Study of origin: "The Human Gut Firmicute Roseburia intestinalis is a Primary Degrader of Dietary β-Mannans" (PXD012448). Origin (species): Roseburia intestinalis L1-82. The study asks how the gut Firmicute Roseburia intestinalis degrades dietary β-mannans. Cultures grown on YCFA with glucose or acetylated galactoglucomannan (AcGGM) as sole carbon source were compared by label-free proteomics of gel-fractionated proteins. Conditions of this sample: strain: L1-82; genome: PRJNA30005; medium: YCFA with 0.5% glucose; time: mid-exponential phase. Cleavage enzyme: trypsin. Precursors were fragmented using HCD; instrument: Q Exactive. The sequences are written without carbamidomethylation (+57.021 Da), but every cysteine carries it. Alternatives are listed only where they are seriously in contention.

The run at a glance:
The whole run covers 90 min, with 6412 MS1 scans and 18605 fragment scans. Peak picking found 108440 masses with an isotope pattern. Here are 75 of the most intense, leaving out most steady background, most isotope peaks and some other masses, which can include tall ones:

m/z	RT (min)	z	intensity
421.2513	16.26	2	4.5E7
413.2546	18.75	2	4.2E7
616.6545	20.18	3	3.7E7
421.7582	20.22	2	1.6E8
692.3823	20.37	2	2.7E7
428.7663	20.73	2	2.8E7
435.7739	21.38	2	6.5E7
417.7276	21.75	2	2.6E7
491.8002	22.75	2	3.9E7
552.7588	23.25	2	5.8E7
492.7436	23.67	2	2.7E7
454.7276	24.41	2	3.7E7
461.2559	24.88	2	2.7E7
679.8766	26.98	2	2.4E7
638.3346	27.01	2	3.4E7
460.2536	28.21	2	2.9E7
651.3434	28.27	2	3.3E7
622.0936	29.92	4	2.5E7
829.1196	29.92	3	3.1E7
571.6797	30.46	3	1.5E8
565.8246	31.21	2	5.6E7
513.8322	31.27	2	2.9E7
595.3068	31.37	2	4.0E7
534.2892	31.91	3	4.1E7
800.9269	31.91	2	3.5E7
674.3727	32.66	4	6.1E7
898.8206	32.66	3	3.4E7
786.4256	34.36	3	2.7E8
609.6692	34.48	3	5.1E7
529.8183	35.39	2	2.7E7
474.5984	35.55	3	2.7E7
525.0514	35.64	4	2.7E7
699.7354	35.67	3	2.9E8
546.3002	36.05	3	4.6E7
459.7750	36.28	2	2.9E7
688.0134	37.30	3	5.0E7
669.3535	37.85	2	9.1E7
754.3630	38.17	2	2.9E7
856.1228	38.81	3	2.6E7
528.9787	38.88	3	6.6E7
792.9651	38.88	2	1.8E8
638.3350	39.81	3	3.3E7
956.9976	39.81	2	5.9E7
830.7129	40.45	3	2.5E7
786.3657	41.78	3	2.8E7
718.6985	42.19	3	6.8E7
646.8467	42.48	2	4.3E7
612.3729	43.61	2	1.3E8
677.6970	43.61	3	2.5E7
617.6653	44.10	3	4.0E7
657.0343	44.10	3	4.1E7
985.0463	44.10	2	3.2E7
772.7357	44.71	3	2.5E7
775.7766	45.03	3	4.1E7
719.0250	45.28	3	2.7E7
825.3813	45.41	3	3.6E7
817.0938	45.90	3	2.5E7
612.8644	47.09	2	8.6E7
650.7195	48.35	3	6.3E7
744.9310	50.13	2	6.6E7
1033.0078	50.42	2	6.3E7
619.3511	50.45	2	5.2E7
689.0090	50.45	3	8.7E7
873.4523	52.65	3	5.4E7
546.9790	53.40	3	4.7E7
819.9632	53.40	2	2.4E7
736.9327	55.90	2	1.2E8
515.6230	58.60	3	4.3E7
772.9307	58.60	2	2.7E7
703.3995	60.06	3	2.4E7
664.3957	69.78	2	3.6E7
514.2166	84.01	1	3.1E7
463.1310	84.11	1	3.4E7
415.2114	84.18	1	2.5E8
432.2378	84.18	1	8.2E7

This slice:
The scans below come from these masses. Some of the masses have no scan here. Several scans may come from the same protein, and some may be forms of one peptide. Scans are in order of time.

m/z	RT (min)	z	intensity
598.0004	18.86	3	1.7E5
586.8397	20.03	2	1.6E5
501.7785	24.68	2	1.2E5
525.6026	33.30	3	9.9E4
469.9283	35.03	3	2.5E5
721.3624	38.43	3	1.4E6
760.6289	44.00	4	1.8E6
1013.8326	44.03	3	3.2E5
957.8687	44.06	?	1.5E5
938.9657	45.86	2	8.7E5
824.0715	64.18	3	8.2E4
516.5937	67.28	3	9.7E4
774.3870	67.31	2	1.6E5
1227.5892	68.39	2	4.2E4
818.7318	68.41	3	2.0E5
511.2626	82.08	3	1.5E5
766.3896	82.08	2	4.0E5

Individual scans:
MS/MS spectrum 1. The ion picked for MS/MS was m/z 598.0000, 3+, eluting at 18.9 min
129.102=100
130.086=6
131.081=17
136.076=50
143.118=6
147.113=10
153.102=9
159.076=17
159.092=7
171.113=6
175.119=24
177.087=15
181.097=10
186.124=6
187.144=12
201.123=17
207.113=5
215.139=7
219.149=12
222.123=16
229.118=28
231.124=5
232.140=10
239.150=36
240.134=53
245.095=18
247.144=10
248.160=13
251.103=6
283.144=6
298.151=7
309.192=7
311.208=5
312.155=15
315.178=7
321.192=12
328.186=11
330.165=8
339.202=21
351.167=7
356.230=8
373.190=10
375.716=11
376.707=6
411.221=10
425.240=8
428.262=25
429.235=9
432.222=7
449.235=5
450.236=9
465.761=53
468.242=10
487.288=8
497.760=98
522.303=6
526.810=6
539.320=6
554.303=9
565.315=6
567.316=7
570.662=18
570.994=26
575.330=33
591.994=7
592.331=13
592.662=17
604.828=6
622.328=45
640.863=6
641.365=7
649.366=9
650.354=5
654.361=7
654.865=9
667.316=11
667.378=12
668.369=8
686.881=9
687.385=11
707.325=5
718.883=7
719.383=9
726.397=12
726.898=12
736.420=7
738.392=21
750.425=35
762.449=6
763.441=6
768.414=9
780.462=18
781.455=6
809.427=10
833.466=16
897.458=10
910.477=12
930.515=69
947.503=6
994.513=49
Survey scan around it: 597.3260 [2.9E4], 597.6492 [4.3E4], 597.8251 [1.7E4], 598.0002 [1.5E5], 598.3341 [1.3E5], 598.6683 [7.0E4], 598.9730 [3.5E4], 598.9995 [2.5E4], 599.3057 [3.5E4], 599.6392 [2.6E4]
Peak assignments:
- imm Y, 136.076
- y1, 175.119
- b2-18, 239.150
- b2-17, 240.134
- internal EVT-18, 312.155
- internal VEV, 328.186
- internal EVT, 330.165
- b3-17, 339.202
- b3, 356.230
- internal PM(+15.99)K, 373.190
- y6^2, 375.716
- internal VEVT, 429.235
- y7^2, 449.235
- y8-64^2, 465.761
- b4-17, 468.242
- y8^2, 497.760
- y9-64^2, 522.303
- y9^2, 554.303
- y4, 565.315
- b5-17, 567.316
- precursor-18^3, 591.994
- precursor-18^3+i, 592.331
- precursor-18^3+2i, 592.662
- y10^2, 604.828
- y5, 622.328
- y11^2, 654.361
- y11^2+i, 654.865
- b6-18, 667.378
- y12-64^2, 686.881
- y12-64^2+i, 687.385
- y12^2, 718.883
- y12^2+i, 719.383
- y13-64^2, 736.420
- y6, 750.425
- y13^2, 768.414
- b7-18, 780.462
- y7-64, 833.466
- y7, 897.458
- y8-64, 930.515
- y8, 994.513
Best match: QKVEVTIPM(+15.99)KGNYIR
ID confidence: 99%
Protein: Ribosome hibernation promoting factor (raiA, C7G8P2)

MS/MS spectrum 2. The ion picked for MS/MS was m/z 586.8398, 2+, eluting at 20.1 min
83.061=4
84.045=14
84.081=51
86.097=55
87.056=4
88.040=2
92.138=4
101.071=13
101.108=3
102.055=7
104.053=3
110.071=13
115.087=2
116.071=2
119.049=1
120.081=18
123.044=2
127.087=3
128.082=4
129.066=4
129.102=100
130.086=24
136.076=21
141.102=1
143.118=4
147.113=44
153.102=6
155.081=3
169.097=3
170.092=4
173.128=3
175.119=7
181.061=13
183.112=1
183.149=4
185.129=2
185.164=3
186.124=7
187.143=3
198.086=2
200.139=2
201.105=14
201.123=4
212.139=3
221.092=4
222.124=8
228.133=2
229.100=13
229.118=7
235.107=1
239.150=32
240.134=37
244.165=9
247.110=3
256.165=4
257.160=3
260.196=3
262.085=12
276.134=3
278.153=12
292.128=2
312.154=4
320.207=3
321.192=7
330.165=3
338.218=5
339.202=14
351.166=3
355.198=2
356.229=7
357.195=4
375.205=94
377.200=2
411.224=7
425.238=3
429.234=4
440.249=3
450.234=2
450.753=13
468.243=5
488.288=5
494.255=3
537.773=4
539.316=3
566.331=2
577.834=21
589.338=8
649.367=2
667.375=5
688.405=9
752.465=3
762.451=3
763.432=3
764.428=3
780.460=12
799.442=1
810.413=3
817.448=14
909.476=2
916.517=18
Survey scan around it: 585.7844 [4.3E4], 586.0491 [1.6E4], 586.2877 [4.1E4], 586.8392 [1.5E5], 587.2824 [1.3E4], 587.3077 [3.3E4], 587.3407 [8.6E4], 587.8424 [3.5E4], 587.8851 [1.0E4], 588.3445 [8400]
Compared with scan 1, this peptide measures about 619.31 Da lighter. The peaks in common include that scan's b3. Moved by the same mass: scan 1's y7 to 278.153 (y2 here), y8 to 375.205 (y3 here).
Peak assignments:
- imm E-18, 84.045
- imm K-17, 84.081
- imm L/I, 86.097
- a1, 101.071
- imm K, 101.108
- imm E, 102.055
- imm M, 104.053
- y1-18, 129.102
- y1-17, 130.086
- y1, 147.113
- internal VT-28, 173.128
- internal VT-18, 183.112
- internal PM-28, 201.105
- internal VT, 201.123
- internal PM, 229.100
- internal VE, 229.118
- b2-18, 239.150
- b2-17, 240.134
- b2, 257.160
- y2, 278.153
- internal EVT-18, 312.154
- internal EVT, 330.165
- b3-18, 338.218
- b3-17, 339.202
- b3, 356.229
- y3-18, 357.195
- y3, 375.205
- internal VEVT, 429.234
- b4-17, 468.243
- y4, 488.288
- b5-18, 566.331
- precursor-18^2, 577.834
- y5, 589.338
- b6-18, 667.375
- y6, 688.405
- b7-18, 780.460
- y7-18, 799.442
- y7, 817.448
- y8, 916.517
Best match: QKVEVTIPMK
ID confidence: 99%
Protein: Ribosome hibernation promoting factor (raiA, C7G8P2)

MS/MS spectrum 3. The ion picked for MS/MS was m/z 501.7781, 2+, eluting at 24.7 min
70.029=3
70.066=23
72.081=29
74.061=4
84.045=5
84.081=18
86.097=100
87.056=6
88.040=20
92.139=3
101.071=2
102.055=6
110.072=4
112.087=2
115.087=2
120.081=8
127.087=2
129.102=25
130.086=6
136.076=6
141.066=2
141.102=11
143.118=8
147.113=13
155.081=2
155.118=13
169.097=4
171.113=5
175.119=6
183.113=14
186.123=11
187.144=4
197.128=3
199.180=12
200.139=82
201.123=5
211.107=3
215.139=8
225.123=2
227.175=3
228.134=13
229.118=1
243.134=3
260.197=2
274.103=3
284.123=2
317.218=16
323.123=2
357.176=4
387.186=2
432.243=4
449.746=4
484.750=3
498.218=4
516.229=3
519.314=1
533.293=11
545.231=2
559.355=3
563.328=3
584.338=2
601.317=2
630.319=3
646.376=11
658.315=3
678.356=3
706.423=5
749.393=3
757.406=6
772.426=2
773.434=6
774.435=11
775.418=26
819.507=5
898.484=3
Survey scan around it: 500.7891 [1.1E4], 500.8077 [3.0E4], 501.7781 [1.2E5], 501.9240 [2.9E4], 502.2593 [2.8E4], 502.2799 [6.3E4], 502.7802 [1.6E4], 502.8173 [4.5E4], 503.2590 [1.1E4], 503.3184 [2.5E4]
Peak assignments:
- imm T, 74.061
- imm E-18, 84.045
- imm K-17, 84.081
- imm L/I, 86.097
- a1, 87.056
- imm D, 88.040
- imm E, 102.055
- y1-18, 129.102
- y1-17, 130.086
- internal GI-28, 143.118
- y1, 147.113
- internal GI, 171.113
- internal LT-28, 187.144
- internal LT-18, 197.128
- a2, 200.139
- b2-17, 211.107
- internal LT, 215.139
- internal IE-18, 225.123
- b2, 228.134
- internal IE, 243.134
- y2, 260.197
- internal TDG, 274.103
- y3, 317.218
- b3, 357.176
- internal LTDG, 387.186
- y4, 432.243
- y5, 533.293
- y6, 646.376
- y7-18, 757.406
- y7, 775.418
Best match: NIELTDGIK
ID confidence: 99%
Protein: Ribosome hibernation promoting factor (raiA, C7G8P2)

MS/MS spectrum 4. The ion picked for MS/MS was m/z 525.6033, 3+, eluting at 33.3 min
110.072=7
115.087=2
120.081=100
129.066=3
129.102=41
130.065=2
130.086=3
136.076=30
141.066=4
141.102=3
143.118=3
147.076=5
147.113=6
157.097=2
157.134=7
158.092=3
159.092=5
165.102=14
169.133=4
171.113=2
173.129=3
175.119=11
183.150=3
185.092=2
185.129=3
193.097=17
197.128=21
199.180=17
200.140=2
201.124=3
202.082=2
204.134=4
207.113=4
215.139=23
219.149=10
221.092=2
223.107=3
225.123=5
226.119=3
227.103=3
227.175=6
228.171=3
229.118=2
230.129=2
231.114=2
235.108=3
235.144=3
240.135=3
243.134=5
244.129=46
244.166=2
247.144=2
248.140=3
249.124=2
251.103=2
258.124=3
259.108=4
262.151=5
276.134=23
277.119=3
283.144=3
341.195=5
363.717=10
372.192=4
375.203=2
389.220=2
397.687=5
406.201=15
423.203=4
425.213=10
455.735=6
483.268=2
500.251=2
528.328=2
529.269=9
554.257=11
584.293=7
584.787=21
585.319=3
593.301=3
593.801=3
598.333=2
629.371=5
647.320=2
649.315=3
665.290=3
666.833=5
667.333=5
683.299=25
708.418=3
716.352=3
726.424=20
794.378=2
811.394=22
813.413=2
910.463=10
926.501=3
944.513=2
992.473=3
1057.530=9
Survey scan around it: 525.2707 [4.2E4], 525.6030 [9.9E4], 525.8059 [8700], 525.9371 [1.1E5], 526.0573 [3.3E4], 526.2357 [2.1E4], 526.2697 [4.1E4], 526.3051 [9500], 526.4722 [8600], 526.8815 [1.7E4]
Peak assignments:
- imm F, 120.081
- imm Y, 136.076
- y1-17, 158.092
- y1, 175.119
- a2, 215.139
- internal FV-28, 219.149
- internal YS-28, 223.107
- b2-18, 225.123
- internal VK, 228.171
- b2, 243.134
- internal FV, 247.144
- internal FQ-28, 248.140
- internal YS, 251.103
- y2, 262.151
- internal FQ, 276.134
- b3-18, 372.192
- internal QFV, 375.203
- internal LFQ, 389.220
- y6-17^2, 397.687
- y6^2, 406.201
- internal FQF, 423.203
- y3, 425.213
- y7^2, 455.735
- b4-18, 500.251
- y8^2, 529.269
- y4, 554.257
- y9-18^2, 584.293
- y9-17^2, 584.787
- y9^2, 593.301
- y9^2+i, 593.801
- b5-18, 647.320
- y5-18, 665.290
- y10^2, 666.833
- y10^2+i, 667.333
- y5, 683.299
- y6, 811.394
- y7, 910.463
- y8, 1057.530
Best match: ELFQFVKEEYSR
ID confidence: 99%
Protein: Uracil-DNA glycosylase (ung, C7G6V5)

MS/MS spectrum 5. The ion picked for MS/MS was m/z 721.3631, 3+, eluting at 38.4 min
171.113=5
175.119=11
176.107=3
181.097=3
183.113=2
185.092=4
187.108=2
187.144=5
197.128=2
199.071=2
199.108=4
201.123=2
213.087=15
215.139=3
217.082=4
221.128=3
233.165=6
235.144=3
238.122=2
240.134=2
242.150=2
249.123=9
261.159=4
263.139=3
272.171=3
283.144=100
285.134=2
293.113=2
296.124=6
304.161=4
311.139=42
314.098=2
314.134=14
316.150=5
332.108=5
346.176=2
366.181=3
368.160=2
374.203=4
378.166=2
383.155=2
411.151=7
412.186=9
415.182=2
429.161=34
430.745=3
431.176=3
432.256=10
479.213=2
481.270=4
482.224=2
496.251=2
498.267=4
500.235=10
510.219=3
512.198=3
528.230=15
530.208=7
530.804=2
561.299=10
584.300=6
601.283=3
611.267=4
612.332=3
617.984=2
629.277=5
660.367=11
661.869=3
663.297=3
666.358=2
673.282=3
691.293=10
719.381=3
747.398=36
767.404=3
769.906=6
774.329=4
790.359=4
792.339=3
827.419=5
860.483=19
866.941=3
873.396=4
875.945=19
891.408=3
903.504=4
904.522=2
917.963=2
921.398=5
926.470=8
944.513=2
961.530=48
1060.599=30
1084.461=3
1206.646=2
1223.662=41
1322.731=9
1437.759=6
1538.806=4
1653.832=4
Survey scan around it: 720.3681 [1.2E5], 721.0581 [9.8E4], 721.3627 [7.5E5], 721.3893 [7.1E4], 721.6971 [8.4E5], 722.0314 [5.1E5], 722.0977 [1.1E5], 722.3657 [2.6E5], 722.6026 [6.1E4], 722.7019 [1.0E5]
Peak assignments:
- internal TP-28, 171.113
- y1, 175.119
- internal TP-18, 181.097
- internal VT-18, 183.113
- internal PD-28, 185.092
- internal SV, 187.108
- internal TL-28, 187.144
- internal TL-18, 197.128
- internal DT-18, 199.071
- internal TP, 199.108
- internal VT, 201.123
- internal PD, 213.087
- internal TL, 215.139
- internal DT, 217.082
- internal FT-28, 221.128
- internal VY-28, 235.144
- internal FT, 249.123
- internal VY, 263.139
- a2, 283.144
- internal TPD-18, 296.124
- y2, 304.161
- b2, 311.139
- internal DTD-18, 314.098
- internal TPD, 314.134
- internal TDV, 316.150
- internal DTD, 332.108
- internal FTP, 346.176
- y6^2, 374.203
- internal DVY, 378.166
- b3, 412.186
- internal TPDT, 415.182
- internal PDTD, 429.161
- y7^2, 430.745
- internal DTDV, 431.176
- y3, 432.256
- internal TDVY, 479.213
- y8^2, 481.270
- internal PDTDV, 528.230
- y9^2, 530.804
- y4, 561.299
- y15^3, 584.300
- y10^2, 612.332
- y16^3, 617.984
- y5, 660.367
- y11^2, 661.869
- internal PDTDVY, 691.293
- y12^2, 719.381
- y6, 747.398
- y13^2, 769.906
- y14^2, 827.419
- y7, 860.483
- y15-18^2, 866.941
- y15^2, 875.945
- y16-17^2, 917.963
- b8-18, 921.398
- y16^2, 926.470
- y8-17, 944.513
- y8, 961.530
- y9, 1060.599
- b9-18, 1084.461
- y10-17, 1206.646
- y10, 1223.662
- y11, 1322.731
- y12, 1437.759
- y13, 1538.806
- y14, 1653.832
Best match: YFTPDTDVYVTLSVEKER
ID confidence: 99%
Protein: Ribosome hibernation promoting factor (raiA, C7G8P2)

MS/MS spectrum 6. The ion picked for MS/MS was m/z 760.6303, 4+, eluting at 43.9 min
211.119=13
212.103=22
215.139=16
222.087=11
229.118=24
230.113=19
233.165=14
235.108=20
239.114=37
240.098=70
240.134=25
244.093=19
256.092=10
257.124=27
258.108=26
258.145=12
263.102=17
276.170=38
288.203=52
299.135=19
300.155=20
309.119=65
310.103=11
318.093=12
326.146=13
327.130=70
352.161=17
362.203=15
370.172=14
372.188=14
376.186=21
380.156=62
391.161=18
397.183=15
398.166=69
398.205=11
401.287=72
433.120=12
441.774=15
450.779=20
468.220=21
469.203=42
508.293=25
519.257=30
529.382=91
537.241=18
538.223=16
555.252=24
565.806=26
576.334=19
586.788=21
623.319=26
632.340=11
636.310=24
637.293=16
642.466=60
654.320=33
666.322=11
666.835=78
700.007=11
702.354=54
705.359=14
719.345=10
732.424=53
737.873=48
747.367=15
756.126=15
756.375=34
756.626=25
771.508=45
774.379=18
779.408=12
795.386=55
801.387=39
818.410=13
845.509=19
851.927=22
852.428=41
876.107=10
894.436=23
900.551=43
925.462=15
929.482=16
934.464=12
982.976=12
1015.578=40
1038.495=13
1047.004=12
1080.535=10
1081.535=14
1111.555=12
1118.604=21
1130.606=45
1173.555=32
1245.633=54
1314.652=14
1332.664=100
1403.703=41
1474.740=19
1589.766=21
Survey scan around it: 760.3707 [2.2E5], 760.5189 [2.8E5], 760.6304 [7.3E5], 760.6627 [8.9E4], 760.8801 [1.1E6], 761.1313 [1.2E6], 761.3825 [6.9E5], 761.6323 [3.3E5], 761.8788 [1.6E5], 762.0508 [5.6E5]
Peak assignments:
- internal SAA-18, 212.103
- internal LD, 229.118
- internal SAA, 230.113
- internal DF-28, 235.108
- b2-18, 239.114
- b2-17, 240.098
- internal ASV-18, 240.134
- internal QD, 244.093
- b2, 257.124
- internal DAA, 258.108
- internal ASV, 258.145
- internal DF, 263.102
- internal FK, 276.170
- y2, 288.203
- internal LDA, 300.155
- internal SDD, 318.093
- b3-18, 326.146
- b3-17, 327.130
- internal KQD, 372.188
- internal DFL, 376.186
- internal QDF, 391.161
- b4-18, 397.183
- b4-17, 398.166
- y3, 401.287
- internal SDDD, 433.120
- y7-18^2, 441.774
- y7^2, 450.779
- b5-18, 468.220
- b5-17, 469.203
- y8^2, 508.293
- internal FKQD, 519.257
- y4, 529.382
- b6-18, 555.252
- y9^2, 565.806
- b11-18^2, 586.788
- y10^2, 623.319
- y5, 642.466
- b7-18, 654.320
- y11^2, 666.835
- y12^2, 702.354
- y13^2, 737.873
- precursor-18^4, 756.126
- precursor-17^4, 756.375
- precursor-17^4+i, 756.626
- y6, 771.508
- b14-18^2, 774.379
- y14^2, 795.386
- b8-18, 801.387
- y15^2, 851.927
- y15^2+i, 852.428
- y7, 900.551
- y16^2, 925.462
- b9-18, 929.482
- y17^2, 982.976
- y8, 1015.578
- y18-17^2, 1038.495
- y18^2, 1047.004
- y9, 1130.606
- b11-17, 1173.555
- y10, 1245.633
- y11-18, 1314.652
- y11, 1332.664
- y12, 1403.703
- y13, 1474.740
- y14, 1589.766
Best match: QQSAASVFKQDFLDAASDDDEEIKIIR
ID confidence: 99%
Protein: Ribosome hibernation promoting factor (raiA, C7G8P2)

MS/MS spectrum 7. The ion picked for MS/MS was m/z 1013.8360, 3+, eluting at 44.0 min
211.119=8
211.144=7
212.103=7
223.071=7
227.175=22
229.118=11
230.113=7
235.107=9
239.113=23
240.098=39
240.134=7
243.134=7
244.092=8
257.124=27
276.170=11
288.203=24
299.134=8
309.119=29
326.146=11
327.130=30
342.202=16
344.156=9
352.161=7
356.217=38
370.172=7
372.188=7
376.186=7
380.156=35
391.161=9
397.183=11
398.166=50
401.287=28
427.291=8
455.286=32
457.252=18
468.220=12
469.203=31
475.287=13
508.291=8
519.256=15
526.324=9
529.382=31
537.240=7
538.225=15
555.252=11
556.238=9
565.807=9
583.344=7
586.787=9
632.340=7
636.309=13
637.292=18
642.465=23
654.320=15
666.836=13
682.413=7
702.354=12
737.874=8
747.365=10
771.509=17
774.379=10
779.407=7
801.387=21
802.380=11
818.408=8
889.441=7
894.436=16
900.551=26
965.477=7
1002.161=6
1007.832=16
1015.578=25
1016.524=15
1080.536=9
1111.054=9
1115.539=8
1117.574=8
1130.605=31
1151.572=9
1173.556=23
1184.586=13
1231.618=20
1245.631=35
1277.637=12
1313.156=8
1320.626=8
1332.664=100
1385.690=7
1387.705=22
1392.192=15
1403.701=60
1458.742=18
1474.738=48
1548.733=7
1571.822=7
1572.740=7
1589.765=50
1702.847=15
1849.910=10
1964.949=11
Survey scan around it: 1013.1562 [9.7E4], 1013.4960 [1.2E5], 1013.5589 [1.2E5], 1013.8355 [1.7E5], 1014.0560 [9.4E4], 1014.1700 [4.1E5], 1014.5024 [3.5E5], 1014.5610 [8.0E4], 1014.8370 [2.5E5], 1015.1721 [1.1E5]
Same neutral mass as scan 6, at another charge and at about the same time. Recurring here: that scan's y10, y11, y11^2, y12, y12^2, y13, y13^2 and y14.
Peak assignments:
- internal SAA-18, 212.103
- internal II, 227.175
- internal LD, 229.118
- internal SAA, 230.113
- b2-18, 239.113
- b2-17, 240.098
- internal EI, 243.134
- internal QD, 244.092
- b2, 257.124
- internal FK, 276.170
- y2, 288.203
- b3-18, 326.146
- b3-17, 327.130
- b3, 344.156
- internal KQD, 372.188
- internal DFL, 376.186
- internal QDF, 391.161
- b4-18, 397.183
- b4-17, 398.166
- y3, 401.287
- b5-18, 468.220
- b5-17, 469.203
- y8^2, 508.291
- internal FKQD, 519.256
- y4, 529.382
- b6-18, 555.252
- b6-17, 556.238
- y9^2, 565.807
- b11-18^2, 586.787
- y5, 642.465
- b7-18, 654.320
- y11^2, 666.836
- y12^2, 702.354
- y13^2, 737.874
- y6, 771.509
- b14-18^2, 774.379
- b8-18, 801.387
- b8-17, 802.380
- y7, 900.551
- precursor-18^3, 1007.832
- y8, 1015.578
- y19^2, 1111.054
- y9, 1130.605
- b11-17, 1173.556
- y20^2, 1184.586
- y10, 1245.631
- y22^2, 1277.637
- y23^2, 1313.156
- b12-17, 1320.626
- y11, 1332.664
- y12-18, 1385.690
- y25^2, 1392.192
- y12, 1403.701
- y13, 1474.738
- b14-17, 1548.733
- y14-17, 1572.740
- y14, 1589.765
- y15, 1702.847
- y16, 1849.910
- y17, 1964.949
Best match: QQSAASVFKQDFLDAASDDDEEIKIIR
ID confidence: 99%
Protein: Ribosome hibernation promoting factor (raiA, C7G8P2)

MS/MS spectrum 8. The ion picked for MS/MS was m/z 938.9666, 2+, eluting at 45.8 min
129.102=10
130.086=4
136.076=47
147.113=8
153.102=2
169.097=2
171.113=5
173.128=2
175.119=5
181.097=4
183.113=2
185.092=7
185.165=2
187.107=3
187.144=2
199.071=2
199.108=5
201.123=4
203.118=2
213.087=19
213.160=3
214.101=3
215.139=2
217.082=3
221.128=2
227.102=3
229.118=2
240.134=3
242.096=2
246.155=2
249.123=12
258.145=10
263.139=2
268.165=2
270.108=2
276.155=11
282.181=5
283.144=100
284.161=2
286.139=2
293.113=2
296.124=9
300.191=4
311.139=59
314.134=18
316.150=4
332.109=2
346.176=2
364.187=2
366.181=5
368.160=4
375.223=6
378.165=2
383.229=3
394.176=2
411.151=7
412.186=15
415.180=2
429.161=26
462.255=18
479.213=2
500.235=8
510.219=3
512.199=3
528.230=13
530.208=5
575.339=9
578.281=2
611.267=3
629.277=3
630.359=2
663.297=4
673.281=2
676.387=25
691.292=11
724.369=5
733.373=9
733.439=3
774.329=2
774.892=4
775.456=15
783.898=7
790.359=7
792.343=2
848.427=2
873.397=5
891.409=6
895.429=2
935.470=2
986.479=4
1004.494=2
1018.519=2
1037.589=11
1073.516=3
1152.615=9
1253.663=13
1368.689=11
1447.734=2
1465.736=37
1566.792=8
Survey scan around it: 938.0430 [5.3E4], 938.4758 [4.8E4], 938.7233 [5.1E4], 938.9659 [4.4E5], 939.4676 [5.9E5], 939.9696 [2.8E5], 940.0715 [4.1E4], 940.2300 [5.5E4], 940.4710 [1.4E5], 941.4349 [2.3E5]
Compared with scan 5, the neutral mass is about 285.15 Da lighter. Recurring here: that scan's b2 and b3. Moved by the same mass: scan 5's y3 to 147.113 (y1 here), y4 to 276.155 (y2 here), y5 to 375.223 (y3 here), y6 to 462.255 (y4 here), y7 to 575.339 (y5 here).
Peak assignments:
- y1-18, 129.102
- y1-17, 130.086
- imm Y, 136.076
- y1, 147.113
- internal SV-18, 169.097
- internal TP-28, 171.113
- internal VT-28, 173.128
- internal TP-18, 181.097
- internal VT-18, 183.113
- internal PD-28, 185.092
- internal SV, 187.107
- internal TL-28, 187.144
- internal DT-18, 199.071
- internal TP, 199.108
- internal VT, 201.123
- internal PD, 213.087
- internal TL, 215.139
- internal DT, 217.082
- internal FT-28, 221.128
- internal VE, 229.118
- internal FT, 249.123
- y2-18, 258.145
- internal VY, 263.139
- y2, 276.155
- internal LSV-18, 282.181
- a2, 283.144
- internal TPD-18, 296.124
- internal LSV, 300.191
- b2, 311.139
- internal TPD, 314.134
- internal TDV, 316.150
- internal DTD, 332.109
- internal FTP, 346.176
- internal YVT, 364.187
- y3, 375.223
- internal DVY, 378.165
- b3-18, 394.176
- b3, 412.186
- internal TPDT, 415.180
- internal PDTD, 429.161
- y4, 462.255
- internal TDVY, 479.213
- internal PDTDV, 528.230
- y5, 575.339
- y6, 676.387
- internal PDTDVY, 691.292
- y13-18^2, 724.369
- y13^2, 733.373
- y14-18^2, 774.892
- y7, 775.456
- y14^2, 783.898
- y15-18^2, 848.427
- y9, 1037.589
- y10, 1152.615
- y11, 1253.663
- y12, 1368.689
- y13-18, 1447.734
- y13, 1465.736
- y14, 1566.792
Best match: YFTPDTDVYVTLSVEK
ID confidence: 99%
Protein: Ribosome hibernation promoting factor (raiA, C7G8P2)

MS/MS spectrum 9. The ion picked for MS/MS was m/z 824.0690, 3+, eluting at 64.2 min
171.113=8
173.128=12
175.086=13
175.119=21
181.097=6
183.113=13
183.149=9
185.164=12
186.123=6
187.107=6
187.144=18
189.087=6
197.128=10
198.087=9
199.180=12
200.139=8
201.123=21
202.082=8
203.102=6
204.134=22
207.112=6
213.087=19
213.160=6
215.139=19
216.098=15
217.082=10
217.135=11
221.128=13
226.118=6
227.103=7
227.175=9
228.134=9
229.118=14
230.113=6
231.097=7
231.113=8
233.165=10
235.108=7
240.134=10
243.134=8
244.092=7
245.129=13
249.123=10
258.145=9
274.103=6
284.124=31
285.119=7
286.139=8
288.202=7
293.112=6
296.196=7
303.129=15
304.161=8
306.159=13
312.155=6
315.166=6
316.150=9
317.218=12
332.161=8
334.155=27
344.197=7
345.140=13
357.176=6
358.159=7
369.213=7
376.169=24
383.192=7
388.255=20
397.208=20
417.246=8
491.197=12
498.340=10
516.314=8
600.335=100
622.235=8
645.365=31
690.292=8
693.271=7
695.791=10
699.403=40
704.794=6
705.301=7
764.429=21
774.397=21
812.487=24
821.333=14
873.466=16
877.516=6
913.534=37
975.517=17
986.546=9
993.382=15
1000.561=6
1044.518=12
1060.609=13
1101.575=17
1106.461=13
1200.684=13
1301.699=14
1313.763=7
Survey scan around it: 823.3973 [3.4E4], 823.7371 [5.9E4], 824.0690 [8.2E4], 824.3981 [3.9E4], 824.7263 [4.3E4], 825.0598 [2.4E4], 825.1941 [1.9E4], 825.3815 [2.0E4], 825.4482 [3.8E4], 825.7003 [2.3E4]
Peak assignments:
- y1, 175.119
- a2, 189.087
- b2, 217.082
- y2, 304.161
- b3, 345.140
- y3, 417.246
- y4, 516.314
- y6, 774.397
- y7, 873.466
- y8, 986.546
- y9, 1101.575
- y11, 1301.699
Best match: SEQVSNDM(+15.99)YVSIDLVEEVIER
ID confidence: 90%
Protein: Ribosome hibernation promoting factor (raiA, C7G8P2)

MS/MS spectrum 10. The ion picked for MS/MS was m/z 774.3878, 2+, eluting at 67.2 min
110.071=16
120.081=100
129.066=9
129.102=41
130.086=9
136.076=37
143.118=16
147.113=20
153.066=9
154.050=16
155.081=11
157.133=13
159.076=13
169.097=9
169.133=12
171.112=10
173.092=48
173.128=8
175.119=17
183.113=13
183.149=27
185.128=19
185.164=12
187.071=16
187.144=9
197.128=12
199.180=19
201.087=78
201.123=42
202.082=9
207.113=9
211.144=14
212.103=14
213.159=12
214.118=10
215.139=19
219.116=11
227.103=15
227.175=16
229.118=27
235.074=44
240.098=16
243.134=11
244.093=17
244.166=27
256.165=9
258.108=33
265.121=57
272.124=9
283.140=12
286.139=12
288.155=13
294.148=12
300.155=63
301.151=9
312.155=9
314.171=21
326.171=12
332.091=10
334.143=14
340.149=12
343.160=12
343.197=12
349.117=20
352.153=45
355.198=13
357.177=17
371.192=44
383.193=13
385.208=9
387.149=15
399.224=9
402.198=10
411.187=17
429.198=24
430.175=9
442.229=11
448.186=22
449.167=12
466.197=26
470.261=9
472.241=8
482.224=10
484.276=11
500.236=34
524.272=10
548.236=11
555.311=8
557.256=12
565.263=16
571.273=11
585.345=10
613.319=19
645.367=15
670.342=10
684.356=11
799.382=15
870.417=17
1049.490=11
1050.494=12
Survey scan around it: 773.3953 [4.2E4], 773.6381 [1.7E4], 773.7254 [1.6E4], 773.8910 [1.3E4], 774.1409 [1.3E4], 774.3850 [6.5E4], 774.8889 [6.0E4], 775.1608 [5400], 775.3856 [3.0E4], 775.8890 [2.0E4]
Peak assignments:
- a2, 173.092
- b2, 201.087
- y2-64, 201.123
- internal ALA, 256.165
- internal ADA, 258.108
- y2, 265.121
- internal VNS-18, 283.140
- y3-64, 288.155
- internal LDA, 300.155
- internal VNS, 301.151
- b3, 314.171
- y3-18, 334.143
- internal NSM(+15.99), 349.117
- y3, 352.153
- internal DALA, 371.192
- internal DAIV, 399.224
- y4-64, 402.198
- b4-18, 411.187
- b4, 429.198
- y4-18, 448.186
- y4-17, 449.167
- y4, 466.197
- a5, 472.241
- b5-18, 482.224
- b5, 500.236
- y5-17, 548.236
- y5, 565.263
- b6, 613.319
- b7, 684.356
- b8, 799.382
- b9, 870.417
Best match: AELDALADAIVNSM(+15.99)V
ID confidence: 99%
Protein: Metallo-beta-lactamase domain protein (ROSINTL182_06606, C7G9M7)

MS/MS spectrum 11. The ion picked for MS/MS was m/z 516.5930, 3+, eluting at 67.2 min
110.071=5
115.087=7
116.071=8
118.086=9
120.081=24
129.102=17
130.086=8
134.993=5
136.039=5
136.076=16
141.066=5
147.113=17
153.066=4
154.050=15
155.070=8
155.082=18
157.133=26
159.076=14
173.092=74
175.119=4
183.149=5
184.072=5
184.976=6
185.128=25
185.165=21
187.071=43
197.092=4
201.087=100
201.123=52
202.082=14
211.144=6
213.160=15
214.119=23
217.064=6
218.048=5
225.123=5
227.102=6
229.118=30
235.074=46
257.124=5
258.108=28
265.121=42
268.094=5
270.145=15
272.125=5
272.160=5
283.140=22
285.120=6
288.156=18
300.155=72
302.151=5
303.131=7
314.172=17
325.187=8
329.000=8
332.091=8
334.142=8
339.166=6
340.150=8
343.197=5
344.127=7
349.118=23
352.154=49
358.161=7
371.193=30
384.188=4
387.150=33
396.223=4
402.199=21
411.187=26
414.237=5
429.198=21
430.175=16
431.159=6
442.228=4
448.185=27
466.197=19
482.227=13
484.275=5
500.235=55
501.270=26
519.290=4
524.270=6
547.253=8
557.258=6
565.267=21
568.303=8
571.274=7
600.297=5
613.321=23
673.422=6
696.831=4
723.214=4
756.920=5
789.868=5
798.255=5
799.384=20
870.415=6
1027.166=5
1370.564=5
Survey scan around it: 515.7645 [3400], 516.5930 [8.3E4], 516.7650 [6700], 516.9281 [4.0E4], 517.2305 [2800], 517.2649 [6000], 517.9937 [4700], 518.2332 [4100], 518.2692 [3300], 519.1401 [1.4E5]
Same neutral mass as scan 10, in a different charge state and at about the same time. Recurring here: scan 10's b5, b6, b8, b9, y2, y3, y4 and y5.
Peak assignments:
- y1, 118.086
- a2, 173.092
- b2, 201.087
- y2-64, 201.123
- internal ADA, 258.108
- y2, 265.121
- y3-64, 288.156
- internal LDA, 300.155
- b3, 314.172
- y3-18, 334.142
- internal ELD-18, 340.150
- internal NSM(+15.99), 349.118
- y3, 352.154
- internal ELD, 358.161
- internal DALA, 371.193
- y4-64, 402.199
- b4-18, 411.187
- internal IVNS, 414.237
- b4, 429.198
- y4-18, 448.185
- y4, 466.197
- b5-18, 482.227
- b5, 500.235
- y5-64, 501.270
- y5-18, 547.253
- y5, 565.267
- b6, 613.321
- b8, 799.384
- b9, 870.415
Best match: AELDALADAIVNSM(+15.99)V
ID confidence: 99%
Protein: Metallo-beta-lactamase domain protein (ROSINTL182_06606, C7G9M7)

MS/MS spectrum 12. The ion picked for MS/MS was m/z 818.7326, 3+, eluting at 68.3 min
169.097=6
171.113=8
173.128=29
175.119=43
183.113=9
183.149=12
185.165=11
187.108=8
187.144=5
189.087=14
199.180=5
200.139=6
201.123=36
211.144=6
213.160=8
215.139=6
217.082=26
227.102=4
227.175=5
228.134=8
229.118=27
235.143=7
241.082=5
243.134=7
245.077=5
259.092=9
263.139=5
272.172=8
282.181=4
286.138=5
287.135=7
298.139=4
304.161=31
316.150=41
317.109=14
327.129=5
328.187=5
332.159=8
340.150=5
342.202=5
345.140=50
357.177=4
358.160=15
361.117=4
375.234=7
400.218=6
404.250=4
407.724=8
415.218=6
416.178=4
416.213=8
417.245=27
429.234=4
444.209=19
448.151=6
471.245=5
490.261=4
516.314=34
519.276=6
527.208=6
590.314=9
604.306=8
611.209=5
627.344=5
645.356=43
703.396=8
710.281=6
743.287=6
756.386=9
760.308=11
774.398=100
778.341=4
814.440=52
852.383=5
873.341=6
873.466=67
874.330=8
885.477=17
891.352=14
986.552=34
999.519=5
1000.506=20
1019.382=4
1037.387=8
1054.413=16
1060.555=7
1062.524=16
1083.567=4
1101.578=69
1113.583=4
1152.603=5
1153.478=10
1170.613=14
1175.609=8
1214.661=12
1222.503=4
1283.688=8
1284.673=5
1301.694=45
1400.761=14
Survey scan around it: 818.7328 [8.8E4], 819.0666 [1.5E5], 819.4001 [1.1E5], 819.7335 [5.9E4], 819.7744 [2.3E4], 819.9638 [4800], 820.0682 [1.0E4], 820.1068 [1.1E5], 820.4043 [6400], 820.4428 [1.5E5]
Against scan 9, this peptide measures about 16.01 Da lighter. Recurring here: that scan's y2, y3, y4, y6, y7, y8, y9 and y11.
Peak assignments:
- internal VS-18, 169.097
- internal SI-28, 173.128
- y1, 175.119
- internal SI-18, 183.113
- internal LV-28, 185.165
- internal VS, 187.108
- a2, 189.087
- internal QV-28, 200.139
- internal SI, 201.123
- internal LV, 213.160
- internal IE-28, 215.139
- b2, 217.082
- internal QV, 228.134
- internal ID, 229.118
- internal YV-28, 235.143
- internal EE-18, 241.082
- internal IE, 243.134
- internal EE, 259.092
- internal YV, 263.139
- y2-17, 287.135
- internal SID-18, 298.139
- y2, 304.161
- internal SID, 316.150
- internal SND, 317.109
- b3-18, 327.129
- internal DLV, 328.187
- internal VEE-18, 340.150
- internal IDL, 342.202
- b3, 345.140
- internal EQV, 357.177
- internal VEE, 358.160
- internal NDM, 361.117
- y3-17, 400.218
- internal VSID, 415.218
- internal VSND, 416.178
- a4, 416.213
- y3, 417.245
- internal SIDL, 429.234
- b4, 444.209
- internal SNDM, 448.151
- internal LVEE, 471.245
- y4, 516.314
- y5-18, 627.344
- y5, 645.356
- b7-17, 743.287
- y6-18, 756.386
- b7, 760.308
- y6, 774.398
- b8-18, 873.341
- y7, 873.466
- b8-17, 874.330
- b8, 891.352
- y8, 986.552
- b9-17, 1037.387
- b9, 1054.413
- y9-18, 1083.567
- y9, 1101.578
- b10, 1153.478
- y10, 1214.661
- b11-18, 1222.503
- y11-18, 1283.688
- y11-17, 1284.673
- y11, 1301.694
- y12, 1400.761
Best match: SEQVSNDMYVSIDLVEEVIER
ID confidence: 99%
Protein: Ribosome hibernation promoting factor (raiA, C7G8P2)

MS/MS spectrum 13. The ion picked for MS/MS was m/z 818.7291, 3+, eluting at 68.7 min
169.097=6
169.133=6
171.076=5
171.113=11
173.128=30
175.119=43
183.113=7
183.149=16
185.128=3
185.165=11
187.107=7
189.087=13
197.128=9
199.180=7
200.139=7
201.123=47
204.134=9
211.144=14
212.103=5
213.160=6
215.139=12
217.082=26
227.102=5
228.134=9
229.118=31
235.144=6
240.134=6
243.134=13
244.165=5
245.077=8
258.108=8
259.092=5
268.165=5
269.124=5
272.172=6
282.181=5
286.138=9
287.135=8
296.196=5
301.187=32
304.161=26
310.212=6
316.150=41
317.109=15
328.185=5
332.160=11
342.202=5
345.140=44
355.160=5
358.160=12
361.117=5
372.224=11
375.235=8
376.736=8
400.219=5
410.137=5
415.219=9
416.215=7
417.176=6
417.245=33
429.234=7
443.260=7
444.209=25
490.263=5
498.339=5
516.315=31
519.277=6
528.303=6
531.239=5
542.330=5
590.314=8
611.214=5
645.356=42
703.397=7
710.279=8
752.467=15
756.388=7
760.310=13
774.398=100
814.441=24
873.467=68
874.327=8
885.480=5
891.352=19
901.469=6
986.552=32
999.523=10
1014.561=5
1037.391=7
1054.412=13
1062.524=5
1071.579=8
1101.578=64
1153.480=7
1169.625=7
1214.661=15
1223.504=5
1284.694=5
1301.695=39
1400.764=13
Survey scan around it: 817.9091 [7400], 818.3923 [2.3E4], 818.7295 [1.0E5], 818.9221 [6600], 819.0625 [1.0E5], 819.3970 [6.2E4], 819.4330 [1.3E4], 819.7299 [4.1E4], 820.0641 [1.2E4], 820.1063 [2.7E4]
Same precursor as scan 12 and at about the same time. Shared peaks include that scan's y5, y6, y7, y8, y9, y10, y11 and y12.
Peak assignments:
- internal VS-18, 169.097
- internal SI-28, 173.128
- y1, 175.119
- internal SI-18, 183.113
- internal LV-28, 185.165
- internal VS, 187.107
- a2, 189.087
- internal QV-28, 200.139
- internal SI, 201.123
- internal LV, 213.160
- internal IE-28, 215.139
- b2, 217.082
- internal QV, 228.134
- internal ID, 229.118
- internal IE, 243.134
- internal EQ, 258.108
- internal EE, 259.092
- y2-17, 287.135
- y2, 304.161
- internal SID, 316.150
- internal SND, 317.109
- internal DLV, 328.185
- internal IDL, 342.202
- b3, 345.140
- internal VEE, 358.160
- internal NDM, 361.117
- y3-17, 400.219
- internal DMY, 410.137
- internal VSID, 415.219
- a4, 416.215
- y3, 417.245
- internal SIDL, 429.234
- b4, 444.209
- y4, 516.315
- b5, 531.239
- y5, 645.356
- y6-18, 756.388
- b7, 760.310
- y6, 774.398
- y7, 873.467
- b8-17, 874.327
- b8, 891.352
- y8, 986.552
- b9-17, 1037.391
- b9, 1054.412
- y9, 1101.578
- b10, 1153.480
- y10, 1214.661
- y11, 1301.695
- y12, 1400.764
Best match: SEQVSNDMYVSIDLVEEVIER
ID confidence: 99%
Protein: Ribosome hibernation promoting factor (raiA, C7G8P2)

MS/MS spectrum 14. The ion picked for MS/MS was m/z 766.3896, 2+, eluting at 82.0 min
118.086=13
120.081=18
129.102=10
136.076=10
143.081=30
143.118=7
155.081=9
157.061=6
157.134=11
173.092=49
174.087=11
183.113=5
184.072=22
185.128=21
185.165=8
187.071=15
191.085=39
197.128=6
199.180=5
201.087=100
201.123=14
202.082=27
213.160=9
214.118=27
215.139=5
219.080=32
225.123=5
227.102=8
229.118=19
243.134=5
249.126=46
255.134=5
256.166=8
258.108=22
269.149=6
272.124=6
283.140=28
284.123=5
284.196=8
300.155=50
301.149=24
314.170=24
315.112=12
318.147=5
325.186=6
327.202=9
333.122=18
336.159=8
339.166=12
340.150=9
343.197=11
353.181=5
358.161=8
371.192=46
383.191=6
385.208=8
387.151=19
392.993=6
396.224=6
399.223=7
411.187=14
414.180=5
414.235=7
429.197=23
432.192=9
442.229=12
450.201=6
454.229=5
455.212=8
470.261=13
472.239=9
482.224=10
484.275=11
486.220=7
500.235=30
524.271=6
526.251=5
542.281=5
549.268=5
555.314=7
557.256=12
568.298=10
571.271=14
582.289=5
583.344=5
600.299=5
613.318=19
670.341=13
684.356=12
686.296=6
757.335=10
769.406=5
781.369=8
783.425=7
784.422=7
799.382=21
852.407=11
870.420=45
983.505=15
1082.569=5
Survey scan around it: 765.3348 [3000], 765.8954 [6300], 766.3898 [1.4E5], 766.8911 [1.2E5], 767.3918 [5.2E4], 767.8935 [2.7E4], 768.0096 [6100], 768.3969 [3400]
Relative to scan 11, the neutral mass is about 15.99 Da lighter. The peaks in common include that scan's b2, b3, b4, b5, b6, b8, b9 and y1. Moved by the same mass: scan 11's y2 to 249.126, y3 to 336.159, y4 to 450.201, y5 to 549.268.
Peak assignments:
- y1, 118.086
- a2, 173.092
- b2, 201.087
- y2, 249.126
- internal ALA, 256.166
- internal ADA, 258.108
- internal VNS-18, 283.140
- internal AIV, 284.196
- internal LDA, 300.155
- internal VNS, 301.149
- b3, 314.170
- internal NSM-18, 315.112
- y3-18, 318.147
- internal IVN, 327.202
- internal NSM, 333.122
- y3, 336.159
- internal ELD-18, 340.150
- internal ELD, 358.161
- internal DALA, 371.192
- internal DAIV, 399.223
- b4-18, 411.187
- internal IVNS, 414.235
- b4, 429.197
- y4-18, 432.192
- y4, 450.201
- a5, 472.239
- b5-18, 482.224
- b5, 500.235
- y5, 549.268
- b6, 613.318
- b7, 684.356
- b8-18, 781.369
- b8, 799.382
- b9-18, 852.407
- b9, 870.420
- b10, 983.505
- b11, 1082.569
Best match: AELDALADAIVNSMV
ID confidence: 99%
Protein: Metallo-beta-lactamase domain protein (ROSINTL182_06606, C7G9M7)

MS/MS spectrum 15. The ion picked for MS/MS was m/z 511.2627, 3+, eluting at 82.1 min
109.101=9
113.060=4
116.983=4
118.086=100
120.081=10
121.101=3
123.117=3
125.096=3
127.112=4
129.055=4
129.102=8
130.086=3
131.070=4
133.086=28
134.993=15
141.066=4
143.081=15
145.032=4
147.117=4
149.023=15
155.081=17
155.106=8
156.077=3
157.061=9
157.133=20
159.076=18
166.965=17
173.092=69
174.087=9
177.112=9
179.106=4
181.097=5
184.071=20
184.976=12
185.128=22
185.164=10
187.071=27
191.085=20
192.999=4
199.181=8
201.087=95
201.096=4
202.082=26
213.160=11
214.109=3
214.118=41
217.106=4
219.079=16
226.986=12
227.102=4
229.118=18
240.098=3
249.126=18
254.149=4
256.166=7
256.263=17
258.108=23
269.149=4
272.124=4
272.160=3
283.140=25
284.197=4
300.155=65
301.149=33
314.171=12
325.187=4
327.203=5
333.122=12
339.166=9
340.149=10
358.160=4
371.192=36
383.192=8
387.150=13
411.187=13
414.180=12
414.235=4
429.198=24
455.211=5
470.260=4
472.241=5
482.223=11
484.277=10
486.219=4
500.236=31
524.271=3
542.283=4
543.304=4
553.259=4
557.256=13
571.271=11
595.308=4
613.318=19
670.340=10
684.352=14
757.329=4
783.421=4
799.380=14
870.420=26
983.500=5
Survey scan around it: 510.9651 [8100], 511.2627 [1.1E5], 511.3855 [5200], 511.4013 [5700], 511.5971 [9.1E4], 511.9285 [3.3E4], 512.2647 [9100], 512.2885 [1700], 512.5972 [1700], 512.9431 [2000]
The same neutral mass as scan 14, at another charge and at about the same time. Recurring here: scan 14's b5, b6, b7, b8, b9, b10, y1 and y2.
Peak assignments:
- y1, 118.086
- a2, 173.092
- b2, 201.087
- y2, 249.126
- internal ALA, 256.166
- internal ADA, 258.108
- internal VNS-18, 283.140
- internal AIV, 284.197
- internal LDA, 300.155
- internal VNS, 301.149
- b3, 314.171
- internal IVN, 327.203
- internal NSM, 333.122
- internal ELD-18, 340.149
- internal ELD, 358.160
- internal DALA, 371.192
- b4-18, 411.187
- internal IVNS, 414.235
- b4, 429.198
- a5, 472.241
- b5-18, 482.223
- b5, 500.236
- b6-18, 595.308
- b6, 613.318
- b7, 684.352
- b8, 799.380
- b9, 870.420
- b10, 983.500
Best match: AELDALADAIVNSMV
ID confidence: 99%
Protein: Metallo-beta-lactamase domain protein (ROSINTL182_06606, C7G9M7)

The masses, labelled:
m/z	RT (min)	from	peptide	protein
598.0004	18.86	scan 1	QKVEVTIPM(+15.99)KGNYIR	raiA
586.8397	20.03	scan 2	QKVEVTIPMK	raiA
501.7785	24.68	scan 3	NIELTDGIK	raiA
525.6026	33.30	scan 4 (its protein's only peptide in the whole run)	ELFQFVKEEYSR	ung (rests on one peptide)
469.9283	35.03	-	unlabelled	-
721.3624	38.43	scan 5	YFTPDTDVYVTLSVEKER	raiA
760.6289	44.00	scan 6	QQSAASVFKQDFLDAASDDDEEIKIIR	raiA
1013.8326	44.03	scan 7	QQSAASVFKQDFLDAASDDDEEIKIIR	raiA
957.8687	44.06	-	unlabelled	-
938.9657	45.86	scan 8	YFTPDTDVYVTLSVEK	raiA
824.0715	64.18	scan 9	SEQVSNDM(+15.99)YVSIDLVEEVIER	raiA
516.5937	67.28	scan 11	AELDALADAIVNSM(+15.99)V	Metallo-beta-lactamase domain protein (C7G9M7)
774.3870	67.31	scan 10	AELDALADAIVNSM(+15.99)V	Metallo-beta-lactamase domain protein (C7G9M7)
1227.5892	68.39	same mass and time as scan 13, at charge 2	SEQVSNDMYVSIDLVEEVIER	raiA
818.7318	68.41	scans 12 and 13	SEQVSNDMYVSIDLVEEVIER	raiA
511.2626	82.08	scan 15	AELDALADAIVNSMV	Metallo-beta-lactamase domain protein (C7G9M7)
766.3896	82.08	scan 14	AELDALADAIVNSMV	Metallo-beta-lactamase domain protein (C7G9M7)

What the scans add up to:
- Scans 1, 2, 3, 5, 6, 7, 8, 9, 12 and 13: 7 peptides of Ribosome hibernation promoting factor (raiA, C7G8P2). These scans cover residues 9-17, 30-83 and 96-122 of its 176 residues.